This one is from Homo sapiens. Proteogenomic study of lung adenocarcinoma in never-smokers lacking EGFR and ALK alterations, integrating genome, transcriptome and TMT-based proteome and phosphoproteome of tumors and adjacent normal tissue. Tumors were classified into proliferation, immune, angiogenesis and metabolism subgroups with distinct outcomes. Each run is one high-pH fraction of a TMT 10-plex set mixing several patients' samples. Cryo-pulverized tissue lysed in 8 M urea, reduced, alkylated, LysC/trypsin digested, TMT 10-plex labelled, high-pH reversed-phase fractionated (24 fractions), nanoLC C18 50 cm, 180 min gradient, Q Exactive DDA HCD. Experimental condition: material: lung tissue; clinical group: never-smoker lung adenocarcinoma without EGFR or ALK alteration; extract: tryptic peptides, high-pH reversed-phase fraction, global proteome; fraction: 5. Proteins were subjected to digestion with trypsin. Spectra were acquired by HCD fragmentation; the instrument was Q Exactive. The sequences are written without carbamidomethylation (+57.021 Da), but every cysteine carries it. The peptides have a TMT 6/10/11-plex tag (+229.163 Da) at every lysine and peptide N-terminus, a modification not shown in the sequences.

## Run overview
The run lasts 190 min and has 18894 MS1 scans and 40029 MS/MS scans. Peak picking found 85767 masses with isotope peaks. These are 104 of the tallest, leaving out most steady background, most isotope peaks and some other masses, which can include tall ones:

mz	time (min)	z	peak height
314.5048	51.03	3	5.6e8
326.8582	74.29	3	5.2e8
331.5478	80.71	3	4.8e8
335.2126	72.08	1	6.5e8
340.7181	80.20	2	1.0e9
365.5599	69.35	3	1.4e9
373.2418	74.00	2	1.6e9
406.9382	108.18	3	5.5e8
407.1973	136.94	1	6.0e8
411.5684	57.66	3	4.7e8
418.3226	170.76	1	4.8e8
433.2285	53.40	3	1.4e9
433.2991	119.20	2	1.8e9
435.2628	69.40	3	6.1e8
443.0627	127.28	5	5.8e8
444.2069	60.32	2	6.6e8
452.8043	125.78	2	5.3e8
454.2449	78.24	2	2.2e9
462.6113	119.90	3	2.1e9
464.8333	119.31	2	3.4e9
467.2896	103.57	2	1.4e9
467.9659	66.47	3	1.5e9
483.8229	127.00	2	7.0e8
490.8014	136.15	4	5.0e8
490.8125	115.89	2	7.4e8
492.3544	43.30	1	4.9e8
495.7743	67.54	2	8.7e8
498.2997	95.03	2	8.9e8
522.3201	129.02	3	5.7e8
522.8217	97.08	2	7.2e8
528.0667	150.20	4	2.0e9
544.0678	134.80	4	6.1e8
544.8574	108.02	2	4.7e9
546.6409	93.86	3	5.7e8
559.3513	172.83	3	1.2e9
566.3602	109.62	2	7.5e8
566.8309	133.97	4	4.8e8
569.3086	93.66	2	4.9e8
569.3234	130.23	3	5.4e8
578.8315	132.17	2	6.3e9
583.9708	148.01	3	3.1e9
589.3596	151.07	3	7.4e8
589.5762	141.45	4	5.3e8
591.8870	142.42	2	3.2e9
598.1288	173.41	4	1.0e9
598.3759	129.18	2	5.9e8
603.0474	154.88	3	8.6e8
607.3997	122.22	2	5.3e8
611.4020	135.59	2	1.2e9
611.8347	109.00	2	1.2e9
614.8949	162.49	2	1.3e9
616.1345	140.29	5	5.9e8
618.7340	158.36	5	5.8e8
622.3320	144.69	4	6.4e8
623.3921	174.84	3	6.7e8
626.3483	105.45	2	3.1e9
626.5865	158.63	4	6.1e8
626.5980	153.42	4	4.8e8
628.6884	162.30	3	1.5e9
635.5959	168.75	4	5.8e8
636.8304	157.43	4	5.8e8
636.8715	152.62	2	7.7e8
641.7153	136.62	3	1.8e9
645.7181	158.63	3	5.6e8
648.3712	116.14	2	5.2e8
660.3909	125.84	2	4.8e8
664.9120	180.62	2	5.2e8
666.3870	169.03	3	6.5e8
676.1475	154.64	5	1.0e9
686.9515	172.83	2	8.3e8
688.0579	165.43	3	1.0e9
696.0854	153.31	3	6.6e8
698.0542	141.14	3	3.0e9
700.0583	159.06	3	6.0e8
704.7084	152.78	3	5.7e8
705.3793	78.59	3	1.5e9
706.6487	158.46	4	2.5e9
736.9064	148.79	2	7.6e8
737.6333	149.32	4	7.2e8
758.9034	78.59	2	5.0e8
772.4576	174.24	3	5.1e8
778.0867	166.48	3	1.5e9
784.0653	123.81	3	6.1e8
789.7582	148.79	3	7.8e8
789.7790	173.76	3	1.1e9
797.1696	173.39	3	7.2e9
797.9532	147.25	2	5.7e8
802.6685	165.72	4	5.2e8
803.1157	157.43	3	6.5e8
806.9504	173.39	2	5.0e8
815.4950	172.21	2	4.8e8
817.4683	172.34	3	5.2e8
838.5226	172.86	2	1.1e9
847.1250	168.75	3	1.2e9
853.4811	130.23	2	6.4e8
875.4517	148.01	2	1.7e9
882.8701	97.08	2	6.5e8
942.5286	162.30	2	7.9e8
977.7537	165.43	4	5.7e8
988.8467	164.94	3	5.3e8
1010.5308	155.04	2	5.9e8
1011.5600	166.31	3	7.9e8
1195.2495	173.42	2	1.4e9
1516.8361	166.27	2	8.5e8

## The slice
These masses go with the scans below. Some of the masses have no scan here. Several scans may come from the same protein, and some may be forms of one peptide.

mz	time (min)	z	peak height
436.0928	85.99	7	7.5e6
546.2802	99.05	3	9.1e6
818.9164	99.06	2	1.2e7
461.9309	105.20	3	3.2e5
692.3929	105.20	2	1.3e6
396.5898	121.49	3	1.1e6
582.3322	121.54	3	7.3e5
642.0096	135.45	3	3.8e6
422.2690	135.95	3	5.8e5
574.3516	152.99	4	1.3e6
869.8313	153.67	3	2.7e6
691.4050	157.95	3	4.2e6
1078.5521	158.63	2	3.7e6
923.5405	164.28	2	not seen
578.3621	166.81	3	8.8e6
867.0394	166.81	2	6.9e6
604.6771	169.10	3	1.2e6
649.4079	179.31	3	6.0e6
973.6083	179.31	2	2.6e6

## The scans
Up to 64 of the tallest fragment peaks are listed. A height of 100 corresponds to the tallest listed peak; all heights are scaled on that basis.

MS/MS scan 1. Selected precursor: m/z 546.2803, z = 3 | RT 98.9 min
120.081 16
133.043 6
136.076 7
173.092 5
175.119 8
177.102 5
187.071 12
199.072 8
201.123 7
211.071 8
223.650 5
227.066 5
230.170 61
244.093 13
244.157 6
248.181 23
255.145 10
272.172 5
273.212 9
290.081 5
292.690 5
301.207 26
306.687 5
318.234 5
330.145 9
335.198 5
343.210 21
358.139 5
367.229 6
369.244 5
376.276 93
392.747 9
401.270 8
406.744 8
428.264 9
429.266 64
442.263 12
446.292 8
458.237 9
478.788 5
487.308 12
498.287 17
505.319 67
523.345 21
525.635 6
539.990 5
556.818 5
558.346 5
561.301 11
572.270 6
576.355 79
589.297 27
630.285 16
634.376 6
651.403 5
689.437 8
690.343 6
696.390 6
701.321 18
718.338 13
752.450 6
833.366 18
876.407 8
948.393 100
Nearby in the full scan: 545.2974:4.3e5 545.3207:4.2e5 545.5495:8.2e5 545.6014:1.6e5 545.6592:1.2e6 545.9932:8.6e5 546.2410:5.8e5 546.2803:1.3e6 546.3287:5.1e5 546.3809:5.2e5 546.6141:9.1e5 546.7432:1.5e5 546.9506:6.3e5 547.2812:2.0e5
Annotated peaks: 948.393 [b6] | 376.276 [y1] | 576.355 [y3] | 505.319 [y2] | 429.266 [b2] | 230.170 [cleaved tag] | 589.297 [b3] | 301.207 [b1] | 833.366 [b5] | 718.338 [b4] | 487.308 [y2-H2O] | 561.301 [a3] | 273.212 [a1] | 401.270 [a2] | 689.437 [y4] | 690.343 [a4] | 572.270 [b3-NH3] | 133.043 [immonium C(cam)] | 244.157 [y2-H2O²⁺] | 290.081 [internal CE] | 558.346 [y3-H2O]
Top candidate: AQCEDDLAEK (prob. 99%)
Protein: Aspartyl/asparaginyl beta-hydroxylase (ASPH, Q12797)

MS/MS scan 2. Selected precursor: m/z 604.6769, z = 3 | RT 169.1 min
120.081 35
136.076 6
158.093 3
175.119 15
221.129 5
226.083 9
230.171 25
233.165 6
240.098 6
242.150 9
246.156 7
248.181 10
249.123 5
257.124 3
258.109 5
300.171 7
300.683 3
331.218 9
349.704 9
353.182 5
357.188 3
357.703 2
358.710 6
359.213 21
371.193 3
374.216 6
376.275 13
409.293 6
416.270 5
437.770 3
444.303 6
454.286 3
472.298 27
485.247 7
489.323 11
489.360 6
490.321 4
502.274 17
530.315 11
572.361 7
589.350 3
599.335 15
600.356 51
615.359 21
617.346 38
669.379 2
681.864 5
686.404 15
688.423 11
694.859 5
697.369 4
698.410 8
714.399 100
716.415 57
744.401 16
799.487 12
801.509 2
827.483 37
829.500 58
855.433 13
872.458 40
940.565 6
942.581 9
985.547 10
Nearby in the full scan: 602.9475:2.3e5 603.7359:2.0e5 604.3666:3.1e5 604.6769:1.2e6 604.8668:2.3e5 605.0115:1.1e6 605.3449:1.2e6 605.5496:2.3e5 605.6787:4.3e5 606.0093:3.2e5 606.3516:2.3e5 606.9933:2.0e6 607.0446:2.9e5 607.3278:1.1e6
Annotated peaks: 714.399 [b4] | 600.356 [b3] | 872.458 [y7] | 827.483 [b5] | 472.298 [b2] | 230.171 [cleaved tag] | 615.359 [y5] | 359.213 [b1] | 502.274 [y4] | 744.401 [y6] | 175.119 [y1] | 686.404 [a4] | 855.433 [y7-NH3] | 799.487 [a5] | 985.547 [y8] | 242.150 [internal LQ] | 331.218 [a1] | 246.156 [y2] | 572.361 [a3] | 485.247 [y4-NH3] | 444.303 [a2] | 240.098 [internal QE-H2O] | 374.216 [y3] | 940.565 [b6] | 258.109 [internal QE] | 353.182 [internal IQE-H2O] | 697.369 [b4-NH3] | 371.193 [internal IQE] | 357.188 [y3-NH3] | 257.124 [internal QQ] | 158.093 [y1-NH3] | 454.286 [b2-H2O]
Top candidate: ELQNLIQELQQAR (prob. 99%)
Protein: Calbindin (CALB1, P05937)

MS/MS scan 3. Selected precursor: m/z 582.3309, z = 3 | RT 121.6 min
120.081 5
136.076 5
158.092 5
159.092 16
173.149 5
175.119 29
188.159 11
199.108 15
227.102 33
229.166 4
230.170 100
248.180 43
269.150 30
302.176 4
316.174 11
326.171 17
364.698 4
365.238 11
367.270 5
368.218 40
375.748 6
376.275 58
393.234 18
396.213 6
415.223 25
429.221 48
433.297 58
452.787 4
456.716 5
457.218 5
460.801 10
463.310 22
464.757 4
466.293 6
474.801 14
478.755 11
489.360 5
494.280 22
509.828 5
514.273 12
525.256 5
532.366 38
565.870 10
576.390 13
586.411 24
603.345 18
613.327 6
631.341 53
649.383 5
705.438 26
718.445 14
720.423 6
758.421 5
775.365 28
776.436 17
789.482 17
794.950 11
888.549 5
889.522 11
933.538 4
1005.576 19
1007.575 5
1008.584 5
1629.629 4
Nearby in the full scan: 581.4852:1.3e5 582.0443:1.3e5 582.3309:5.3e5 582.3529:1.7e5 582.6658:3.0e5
Annotated peaks: 230.170 [cleaved tag] | 433.297 [y2] | 376.275 [y1] | 631.341 [b3] | 429.221 [b5²⁺] | 532.366 [y3] | 494.280 [b2] | 393.234 [b1] | 603.345 [a3] | 789.482 [y5] | 326.171 [internal PEV] | 159.092 [immonium W] | 718.445 [y4] | 514.273 [b7²⁺] | 478.755 [b6²⁺] | 365.238 [a1] | 316.174 [b3²⁺] | 613.327 [b3-H2O] | 136.076 [immonium Y] | 888.549 [y6] | 364.698 [b4²⁺]
Top candidate: YTHPEVAWVGK (prob. 99%)
Protein: Dihydrolipoyl dehydrogenase, mitochondrial (DLD, P09622)

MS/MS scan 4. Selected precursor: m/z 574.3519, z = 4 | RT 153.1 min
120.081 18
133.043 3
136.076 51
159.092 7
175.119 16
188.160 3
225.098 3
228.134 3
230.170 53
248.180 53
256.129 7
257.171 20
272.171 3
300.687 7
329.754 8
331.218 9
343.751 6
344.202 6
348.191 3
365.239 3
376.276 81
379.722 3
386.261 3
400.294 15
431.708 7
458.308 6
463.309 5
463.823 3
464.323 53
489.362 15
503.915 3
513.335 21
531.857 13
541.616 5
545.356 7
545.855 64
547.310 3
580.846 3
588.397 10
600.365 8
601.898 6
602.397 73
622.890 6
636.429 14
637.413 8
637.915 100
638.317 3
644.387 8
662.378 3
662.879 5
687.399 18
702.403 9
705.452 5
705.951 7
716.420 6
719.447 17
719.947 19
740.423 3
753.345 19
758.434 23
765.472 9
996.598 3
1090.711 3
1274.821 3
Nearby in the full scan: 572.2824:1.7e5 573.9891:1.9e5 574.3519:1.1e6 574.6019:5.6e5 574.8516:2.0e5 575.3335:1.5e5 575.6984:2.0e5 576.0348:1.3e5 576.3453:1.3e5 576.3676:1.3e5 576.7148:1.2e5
Annotated peaks: 637.915 [b7²⁺] | 376.276 [y1] | 602.397 [b6²⁺] | 545.855 [b5²⁺] | 464.323 [b4²⁺] | 230.170 [cleaved tag] | 136.076 [immonium Y] | 758.434 [y5] | 513.335 [y2] | 257.171 [y2²⁺] | 719.947 [b8²⁺ M+1] | 687.399 [y4] | 719.447 [b8²⁺] | 400.294 [b3²⁺] | 600.365 [y3] | 300.687 [y3²⁺] | 344.202 [y4²⁺] | 343.751 [b2²⁺] | 1274.821 [b7] | 379.722 [y5²⁺] | 225.098 [internal SH] | 1090.711 [b5] | 740.423 [y5-H2O] | 348.191 [internal YLA]
Top candidate: KVIQYLAYVASSHK (prob. 99%)
Protein: Myosin-9 (MYH9, P35579)

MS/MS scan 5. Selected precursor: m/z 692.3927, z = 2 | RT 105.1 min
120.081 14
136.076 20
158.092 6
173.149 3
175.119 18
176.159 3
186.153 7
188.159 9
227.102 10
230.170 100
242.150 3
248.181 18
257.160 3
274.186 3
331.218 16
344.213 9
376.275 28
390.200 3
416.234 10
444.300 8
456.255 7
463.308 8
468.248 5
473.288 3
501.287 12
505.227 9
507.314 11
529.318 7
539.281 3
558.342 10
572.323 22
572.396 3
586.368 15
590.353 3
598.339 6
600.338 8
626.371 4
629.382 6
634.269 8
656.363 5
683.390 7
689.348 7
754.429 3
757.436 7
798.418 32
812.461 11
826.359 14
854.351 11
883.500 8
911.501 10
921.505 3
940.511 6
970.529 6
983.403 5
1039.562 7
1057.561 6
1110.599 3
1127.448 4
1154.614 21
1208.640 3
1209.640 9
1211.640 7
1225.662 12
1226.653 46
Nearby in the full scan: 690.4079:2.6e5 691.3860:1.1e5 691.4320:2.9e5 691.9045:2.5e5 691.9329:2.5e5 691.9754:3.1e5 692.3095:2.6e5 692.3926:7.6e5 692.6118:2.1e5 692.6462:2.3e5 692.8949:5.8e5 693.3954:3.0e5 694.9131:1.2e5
Annotated peaks: 230.170 [cleaved tag] | 798.418 [b6] | 572.323 [b4] | 175.119 [y1] | 586.368 [y5] | 501.287 [b3] | 812.461 [y7] | 911.501 [b7] | 883.500 [y8] | 456.255 [y4-NH3] | 683.390 [parent-H2O²⁺] | 1039.562 [b8] | 970.529 [y9] | 158.092 [y1-NH3] | 1057.561 [y10] | 468.248 [internal PELQ] | 1110.599 [b9] | 274.186 [y2] | 539.281 [internal PELQA] | 257.160 [y2-NH3]
Top candidate: PSSAPELQAVR (prob. 99%)
Protein: Coatomer subunit epsilon (COPE, O14579)

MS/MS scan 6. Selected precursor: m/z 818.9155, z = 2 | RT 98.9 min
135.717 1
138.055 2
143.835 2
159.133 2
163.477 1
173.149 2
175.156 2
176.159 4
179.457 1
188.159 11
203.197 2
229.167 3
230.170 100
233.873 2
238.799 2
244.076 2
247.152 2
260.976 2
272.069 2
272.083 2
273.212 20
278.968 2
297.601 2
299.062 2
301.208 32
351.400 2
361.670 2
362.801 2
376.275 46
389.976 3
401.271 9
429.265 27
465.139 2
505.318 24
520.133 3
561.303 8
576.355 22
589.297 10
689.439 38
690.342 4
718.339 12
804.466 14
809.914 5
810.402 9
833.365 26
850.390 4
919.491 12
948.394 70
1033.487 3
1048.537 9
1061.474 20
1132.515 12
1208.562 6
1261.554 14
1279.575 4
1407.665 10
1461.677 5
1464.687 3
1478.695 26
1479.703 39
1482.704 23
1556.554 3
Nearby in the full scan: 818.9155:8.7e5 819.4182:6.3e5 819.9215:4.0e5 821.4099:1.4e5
The same neutral mass as scan 1, in a different charge state and at about the same time. Shared peaks include that scan's b3, b4, b5, b6, y1, y2, y3 and y4.
Annotated peaks: 230.170 [cleaved tag] | 948.394 [b6] | 376.275 [y1] | 689.439 [y4] | 301.208 [b1] | 429.265 [b2] | 833.365 [b5] | 505.318 [y2] | 576.355 [y3] | 273.212 [a1] | 1061.474 [b7] | 1261.554 [b9] | 804.466 [y5] | 718.339 [b4] | 1132.515 [b8] | 919.491 [y6] | 589.297 [b3] | 810.402 [parent-NH3²⁺] | 1048.537 [y7] | 401.271 [a2] | 561.303 [a3] | 1208.562 [y8] | 809.914 [parent-H2O²⁺] | 690.342 [a4] | 520.133 [internal CEDD] | 1033.487 [a7]
Top candidate: AQCEDDLAEK (prob. 99%)
Protein: Aspartyl/asparaginyl beta-hydroxylase (ASPH, Q12797)

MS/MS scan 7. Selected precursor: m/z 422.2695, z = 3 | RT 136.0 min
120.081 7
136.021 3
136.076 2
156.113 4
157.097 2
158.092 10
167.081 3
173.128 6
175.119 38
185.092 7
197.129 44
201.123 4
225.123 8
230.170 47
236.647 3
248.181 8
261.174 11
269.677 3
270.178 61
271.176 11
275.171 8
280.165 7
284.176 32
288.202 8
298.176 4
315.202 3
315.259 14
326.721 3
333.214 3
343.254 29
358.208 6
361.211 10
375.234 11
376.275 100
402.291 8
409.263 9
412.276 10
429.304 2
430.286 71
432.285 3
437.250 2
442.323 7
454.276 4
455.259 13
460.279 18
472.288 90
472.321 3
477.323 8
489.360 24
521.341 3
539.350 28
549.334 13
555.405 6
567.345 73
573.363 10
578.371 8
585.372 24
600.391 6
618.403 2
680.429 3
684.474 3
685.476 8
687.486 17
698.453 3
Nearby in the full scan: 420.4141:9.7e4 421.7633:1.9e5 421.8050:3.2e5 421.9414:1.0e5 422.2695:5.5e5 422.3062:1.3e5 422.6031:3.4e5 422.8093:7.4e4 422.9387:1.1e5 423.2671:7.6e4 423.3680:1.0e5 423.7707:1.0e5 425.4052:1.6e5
Annotated peaks: 472.288 [y4] | 567.345 [b3] | 430.286 [b2] | 230.170 [cleaved tag] | 175.119 [y1] | 284.176 [b3²⁺] | 343.254 [b1] | 539.350 [a3] | 585.372 [y5] | 315.259 [a1] | 455.259 [y4-NH3] | 549.334 [b3-H2O] | 375.234 [y3] | 271.176 [y2-NH3] | 412.276 [b2-H2O] | 158.092 [y1-NH3] | 288.202 [y2] | 275.171 [b3-H2O²⁺] | 402.291 [a2] | 280.165 [internal LPS-H2O] | 185.092 [internal PS] | 358.208 [y3-NH3] | 173.128 [internal SL-CO] | 454.276 [y4-H2O] | 201.123 [internal SL] | 298.176 [internal LPS] | 680.429 [b4] | 236.647 [y4²⁺] | 698.453 [y6] | 167.081 [internal PS-H2O] | 157.097 [internal PS-CO]
Top candidate: LSHLLPSLR (prob. 99%)
Protein: Membrane progestin receptor alpha (PAQR7, Q86WK9)

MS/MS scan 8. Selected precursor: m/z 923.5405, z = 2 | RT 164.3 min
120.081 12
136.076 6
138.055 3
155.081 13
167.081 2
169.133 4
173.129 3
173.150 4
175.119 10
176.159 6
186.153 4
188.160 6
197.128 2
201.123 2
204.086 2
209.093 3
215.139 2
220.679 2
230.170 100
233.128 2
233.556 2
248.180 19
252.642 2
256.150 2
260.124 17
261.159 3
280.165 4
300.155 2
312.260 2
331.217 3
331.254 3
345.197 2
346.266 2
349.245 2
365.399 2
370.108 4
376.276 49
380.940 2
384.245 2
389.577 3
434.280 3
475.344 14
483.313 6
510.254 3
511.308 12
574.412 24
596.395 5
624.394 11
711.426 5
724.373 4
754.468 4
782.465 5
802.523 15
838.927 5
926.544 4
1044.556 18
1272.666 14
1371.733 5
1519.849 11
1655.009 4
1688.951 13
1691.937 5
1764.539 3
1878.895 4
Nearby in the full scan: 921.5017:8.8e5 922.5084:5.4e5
Annotated peaks: 230.170 [cleaved tag] | 376.276 [y1] | 574.412 [y3] | 1044.556 [b8] | 802.523 [y5] | 1272.666 [b10] | 475.344 [y2] | 511.308 [b3] | 120.081 [immonium F] | 624.394 [b4] | 1519.849 [y12] | 483.313 [a3] | 596.395 [a4] | 711.426 [b5] | 782.465 [b6] | 1371.733 [b11] | 754.468 [a6]
Top candidate: PPSISAFDLDVVK (prob. 99%)
Protein: Splicing factor 3A subunit 1 (SF3A1, Q15459)

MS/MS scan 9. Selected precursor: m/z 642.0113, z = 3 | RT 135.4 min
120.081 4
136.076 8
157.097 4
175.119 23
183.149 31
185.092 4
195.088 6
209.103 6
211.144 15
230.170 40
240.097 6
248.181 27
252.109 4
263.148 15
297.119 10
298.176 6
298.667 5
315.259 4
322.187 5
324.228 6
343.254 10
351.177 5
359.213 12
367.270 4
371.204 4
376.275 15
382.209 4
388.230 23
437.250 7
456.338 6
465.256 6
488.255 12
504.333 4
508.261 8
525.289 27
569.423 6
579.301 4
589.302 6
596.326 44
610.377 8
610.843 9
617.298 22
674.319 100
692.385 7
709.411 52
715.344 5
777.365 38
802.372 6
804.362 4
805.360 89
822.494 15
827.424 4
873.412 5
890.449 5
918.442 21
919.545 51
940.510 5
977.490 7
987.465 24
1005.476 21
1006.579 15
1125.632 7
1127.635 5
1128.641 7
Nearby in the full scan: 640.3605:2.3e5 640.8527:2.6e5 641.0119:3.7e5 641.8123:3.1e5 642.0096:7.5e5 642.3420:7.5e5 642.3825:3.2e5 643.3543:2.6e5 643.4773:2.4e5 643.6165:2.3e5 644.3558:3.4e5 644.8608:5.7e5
Annotated peaks: 674.319 [b4] | 805.360 [b5] | 709.411 [y7] | 919.545 [y9] | 596.326 [y6] | 230.170 [cleaved tag] | 777.365 [a5] | 183.149 [internal PI-CO] | 525.289 [y5] | 987.465 [b7-H2O] | 175.119 [y1] | 388.230 [y4] | 617.298 [b3] | 1005.476 [b7] | 918.442 [b6] | 211.144 [internal PI] | 1006.579 [y10] | 263.148 [y5²⁺] | 822.494 [y8] | 488.255 [b2] | 359.213 [b1] | 508.261 [y5-NH3] | 692.385 [y7-NH3] | 589.302 [a3] | 195.088 [internal HG] | 209.103 [internal AH] | 298.176 [internal LSP] | 324.228 [internal PIL] | 890.449 [a6] | 298.667 [y6²⁺] | 351.177 [internal HGGV] | 322.187 [internal LAH] | 579.301 [y6-NH3] | 252.109 [internal HGG] | 371.204 [y4-NH3] | 185.092 [internal SP] | 157.097 [internal GV]
Top candidate: EEEGMLSPILAHGGVR (prob. 99%)
Protein: AP-1 complex subunit mu-1 (AP1M1, Q9BXS5)

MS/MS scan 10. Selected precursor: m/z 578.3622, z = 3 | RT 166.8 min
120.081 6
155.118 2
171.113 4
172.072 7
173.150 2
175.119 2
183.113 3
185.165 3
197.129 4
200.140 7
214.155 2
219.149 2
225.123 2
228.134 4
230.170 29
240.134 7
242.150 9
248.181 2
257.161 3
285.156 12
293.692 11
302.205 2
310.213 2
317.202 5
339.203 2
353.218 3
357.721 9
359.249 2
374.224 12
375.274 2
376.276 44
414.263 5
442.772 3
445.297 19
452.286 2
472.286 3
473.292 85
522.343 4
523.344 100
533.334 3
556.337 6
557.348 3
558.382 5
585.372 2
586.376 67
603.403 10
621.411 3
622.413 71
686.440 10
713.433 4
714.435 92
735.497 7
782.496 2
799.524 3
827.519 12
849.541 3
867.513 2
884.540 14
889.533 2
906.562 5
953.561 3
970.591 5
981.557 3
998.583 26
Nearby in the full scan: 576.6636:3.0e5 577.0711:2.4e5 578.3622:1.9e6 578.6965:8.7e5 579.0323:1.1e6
Annotated peaks: 523.344 [y2] | 714.435 [b5] | 473.292 [b3] | 622.413 [y3] | 586.376 [b4] | 376.276 [y1] | 230.170 [cleaved tag] | 998.583 [b8] | 445.297 [a3] | 884.540 [b7] | 285.156 [internal LGN] | 827.519 [b6] | 374.224 [b2] | 686.440 [a5] | 242.150 [internal LQ] | 200.140 [internal NI-CO] | 735.497 [y4] | 172.072 [internal GN] | 120.081 [immonium F] | 558.382 [a4] | 970.591 [a8] | 317.202 [b1] | 906.562 [y6] | 171.113 [internal LG] | 228.134 [internal NI] | 799.524 [a6] | 849.541 [y5] | 981.557 [b8-NH3] | 889.533 [y6-NH3] | 867.513 [b7-NH3] | 359.249 [y1-NH3] | 214.155 [internal LQ-CO]
Top candidate: SGVLQLGNIVFK (prob. 99%)
Protein: Myosin-9 (MYH9, P35579)

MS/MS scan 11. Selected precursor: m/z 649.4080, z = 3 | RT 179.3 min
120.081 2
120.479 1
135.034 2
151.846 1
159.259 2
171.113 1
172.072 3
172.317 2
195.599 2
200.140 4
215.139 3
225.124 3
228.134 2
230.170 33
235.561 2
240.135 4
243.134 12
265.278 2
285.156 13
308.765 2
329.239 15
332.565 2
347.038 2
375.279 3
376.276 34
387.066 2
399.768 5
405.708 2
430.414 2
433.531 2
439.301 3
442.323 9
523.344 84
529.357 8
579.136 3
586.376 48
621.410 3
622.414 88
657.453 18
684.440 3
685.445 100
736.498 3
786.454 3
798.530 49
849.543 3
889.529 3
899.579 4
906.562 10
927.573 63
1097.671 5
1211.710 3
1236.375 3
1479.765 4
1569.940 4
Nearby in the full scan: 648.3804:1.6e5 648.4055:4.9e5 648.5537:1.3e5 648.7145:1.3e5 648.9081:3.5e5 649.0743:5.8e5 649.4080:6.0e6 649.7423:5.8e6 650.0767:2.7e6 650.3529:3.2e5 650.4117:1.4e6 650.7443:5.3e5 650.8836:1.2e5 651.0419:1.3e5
Relative to scan 10, this peptide measures about 213.14 Da heavier. Shared peaks include that scan's y1, y2, y3, y5 and y6. Shifted by that mass: scan 10's b5 to 927.573 (b7 here), b7 to 1097.671 (b9 here).
Annotated peaks: 685.445 [b5] | 622.414 [y3] | 523.344 [y2] | 927.573 [b7] | 798.530 [b6] | 586.376 [b4] | 376.276 [y1] | 230.170 [cleaved tag] | 657.453 [a5] | 329.239 [b1] | 285.156 [internal LGN] | 243.134 [internal LQ(+0.98)] | 906.562 [y6] | 442.323 [b2] | 529.357 [b3] | 1097.671 [b9] | 899.579 [a7] | 200.140 [internal NI-CO] | 889.529 [y6-NH3] | 172.072 [internal GN] | 849.543 [y5] | 215.139 [internal LQ(+0.98)-CO] | 228.134 [internal NI] | 120.081 [immonium F] | 171.113 [internal LG]
Top candidate: VISGVLQ(+0.98)LGNIVFK (prob. 99%)
Protein: Myosin-9 (MYH9, P35579)

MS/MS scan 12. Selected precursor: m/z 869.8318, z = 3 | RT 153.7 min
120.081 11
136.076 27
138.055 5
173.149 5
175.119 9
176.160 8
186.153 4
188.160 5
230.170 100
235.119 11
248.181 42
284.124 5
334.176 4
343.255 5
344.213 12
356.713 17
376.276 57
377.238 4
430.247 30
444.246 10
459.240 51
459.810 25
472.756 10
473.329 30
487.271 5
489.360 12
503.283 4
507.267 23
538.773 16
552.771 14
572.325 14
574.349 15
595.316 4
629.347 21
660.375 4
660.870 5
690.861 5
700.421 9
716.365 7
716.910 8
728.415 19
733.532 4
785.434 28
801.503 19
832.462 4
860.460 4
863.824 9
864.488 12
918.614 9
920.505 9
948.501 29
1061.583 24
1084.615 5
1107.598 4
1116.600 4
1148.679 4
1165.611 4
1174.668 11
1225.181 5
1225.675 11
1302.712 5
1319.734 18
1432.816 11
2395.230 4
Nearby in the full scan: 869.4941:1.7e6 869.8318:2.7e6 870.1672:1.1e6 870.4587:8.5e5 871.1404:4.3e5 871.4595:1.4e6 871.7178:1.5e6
Annotated peaks: 230.170 [cleaved tag] | 376.276 [y1] | 459.240 [b2] | 948.501 [b7] | 785.434 [b6] | 136.076 [immonium Y] | 459.810 [y4²⁺] | 1061.583 [b8] | 629.347 [b4] | 728.415 [b5] | 1319.734 [y8] | 574.349 [y6²⁺] | 572.325 [b3] | 344.213 [b1] | 1174.668 [b9] | 1432.816 [y9] | 918.614 [y4] | 700.421 [a5] | 863.824 [parent-NH3³⁺] | 920.505 [a7] | 716.910 [y9²⁺] | 1302.712 [y8-NH3] | 334.176 [internal GYL] | 1107.598 [b17-NH3²⁺] | 660.375 [y8²⁺] | 733.532 [y2]
Top candidate: NDLGVGYLLIGDNDNAKK with an M+1 precursor (prob. 99%)
Protein: Aspartyl/asparaginyl beta-hydroxylase (ASPH, Q12797)

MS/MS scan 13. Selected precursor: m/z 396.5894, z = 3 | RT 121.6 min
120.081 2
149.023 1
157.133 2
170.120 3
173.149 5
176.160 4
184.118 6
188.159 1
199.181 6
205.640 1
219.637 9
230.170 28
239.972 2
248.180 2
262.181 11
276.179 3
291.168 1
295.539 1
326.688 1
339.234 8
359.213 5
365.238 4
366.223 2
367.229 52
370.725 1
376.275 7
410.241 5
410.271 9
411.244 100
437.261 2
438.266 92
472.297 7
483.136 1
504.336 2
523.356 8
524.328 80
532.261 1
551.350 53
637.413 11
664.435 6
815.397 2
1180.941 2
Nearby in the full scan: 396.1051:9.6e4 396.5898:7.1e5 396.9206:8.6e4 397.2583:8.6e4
Annotated peaks: 411.244 [y3] | 524.328 [y4] | 551.350 [b3] | 367.229 [b1] | 230.170 [cleaved tag] | 637.413 [y5] | 339.234 [a1] | 523.356 [a3] | 184.118 [b1²⁺] | 664.435 [b4] | 276.179 [b3²⁺]
Top candidate: HIALLVHR (prob. 65%); else HAILLVHR (prob. 10%)
The peaks leave doubt about the order of one residue pair.
Protein: All trans-polyprenyl-diphosphate synthase PDSS2 (PDSS2, Q86YH6), if the peptide is right

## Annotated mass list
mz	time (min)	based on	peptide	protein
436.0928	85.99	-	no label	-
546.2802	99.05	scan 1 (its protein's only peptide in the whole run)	AQCEDDLAEK	ASPH (rests on one peptide)
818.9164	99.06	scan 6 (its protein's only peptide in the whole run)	AQCEDDLAEK	ASPH (rests on one peptide)
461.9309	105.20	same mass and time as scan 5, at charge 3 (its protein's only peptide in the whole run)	PSSAPELQAVR	COPE (rests on one peptide)
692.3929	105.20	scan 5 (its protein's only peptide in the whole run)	PSSAPELQAVR	COPE (rests on one peptide)
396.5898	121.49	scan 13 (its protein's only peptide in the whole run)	HIALLVHR (uncertain)	PDSS2, if the peptide is right (rests on one peptide)
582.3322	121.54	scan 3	YTHPEVAWVGK	DLD
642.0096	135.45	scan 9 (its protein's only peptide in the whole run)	EEEGMLSPILAHGGVR	AP1M1 (rests on one peptide)
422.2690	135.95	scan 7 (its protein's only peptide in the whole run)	LSHLLPSLR	PAQR7 (rests on one peptide)
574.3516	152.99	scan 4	KVIQYLAYVASSHK	MYH9
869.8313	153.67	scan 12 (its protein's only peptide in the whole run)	NDLGVGYLLIGDNDNAKK with an M+1 precursor	ASPH (rests on one peptide)
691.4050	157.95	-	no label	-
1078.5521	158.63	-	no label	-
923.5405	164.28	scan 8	PPSISAFDLDVVK	SF3A1
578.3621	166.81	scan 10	SGVLQLGNIVFK	MYH9
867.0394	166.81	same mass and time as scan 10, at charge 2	SGVLQLGNIVFK	MYH9
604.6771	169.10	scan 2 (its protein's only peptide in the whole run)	ELQNLIQELQQAR	CALB1 (rests on one peptide)
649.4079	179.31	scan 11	VISGVLQ(+0.98)LGNIVFK	MYH9
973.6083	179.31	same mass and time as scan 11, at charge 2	VISGVLQ(+0.98)LGNIVFK	MYH9

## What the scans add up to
- Scans 1, 6 and 12: 2 peptides of Aspartyl/asparaginyl beta-hydroxylase (ASPH, Q12797). These scans cover residues 382-391 and 458-475 of its 758 residues.
- Scans 4, 10 and 11: 3 peptides of Myosin-9 (MYH9, P35579). These scans cover residues 186-199 and 342-355 of its 1960 residues.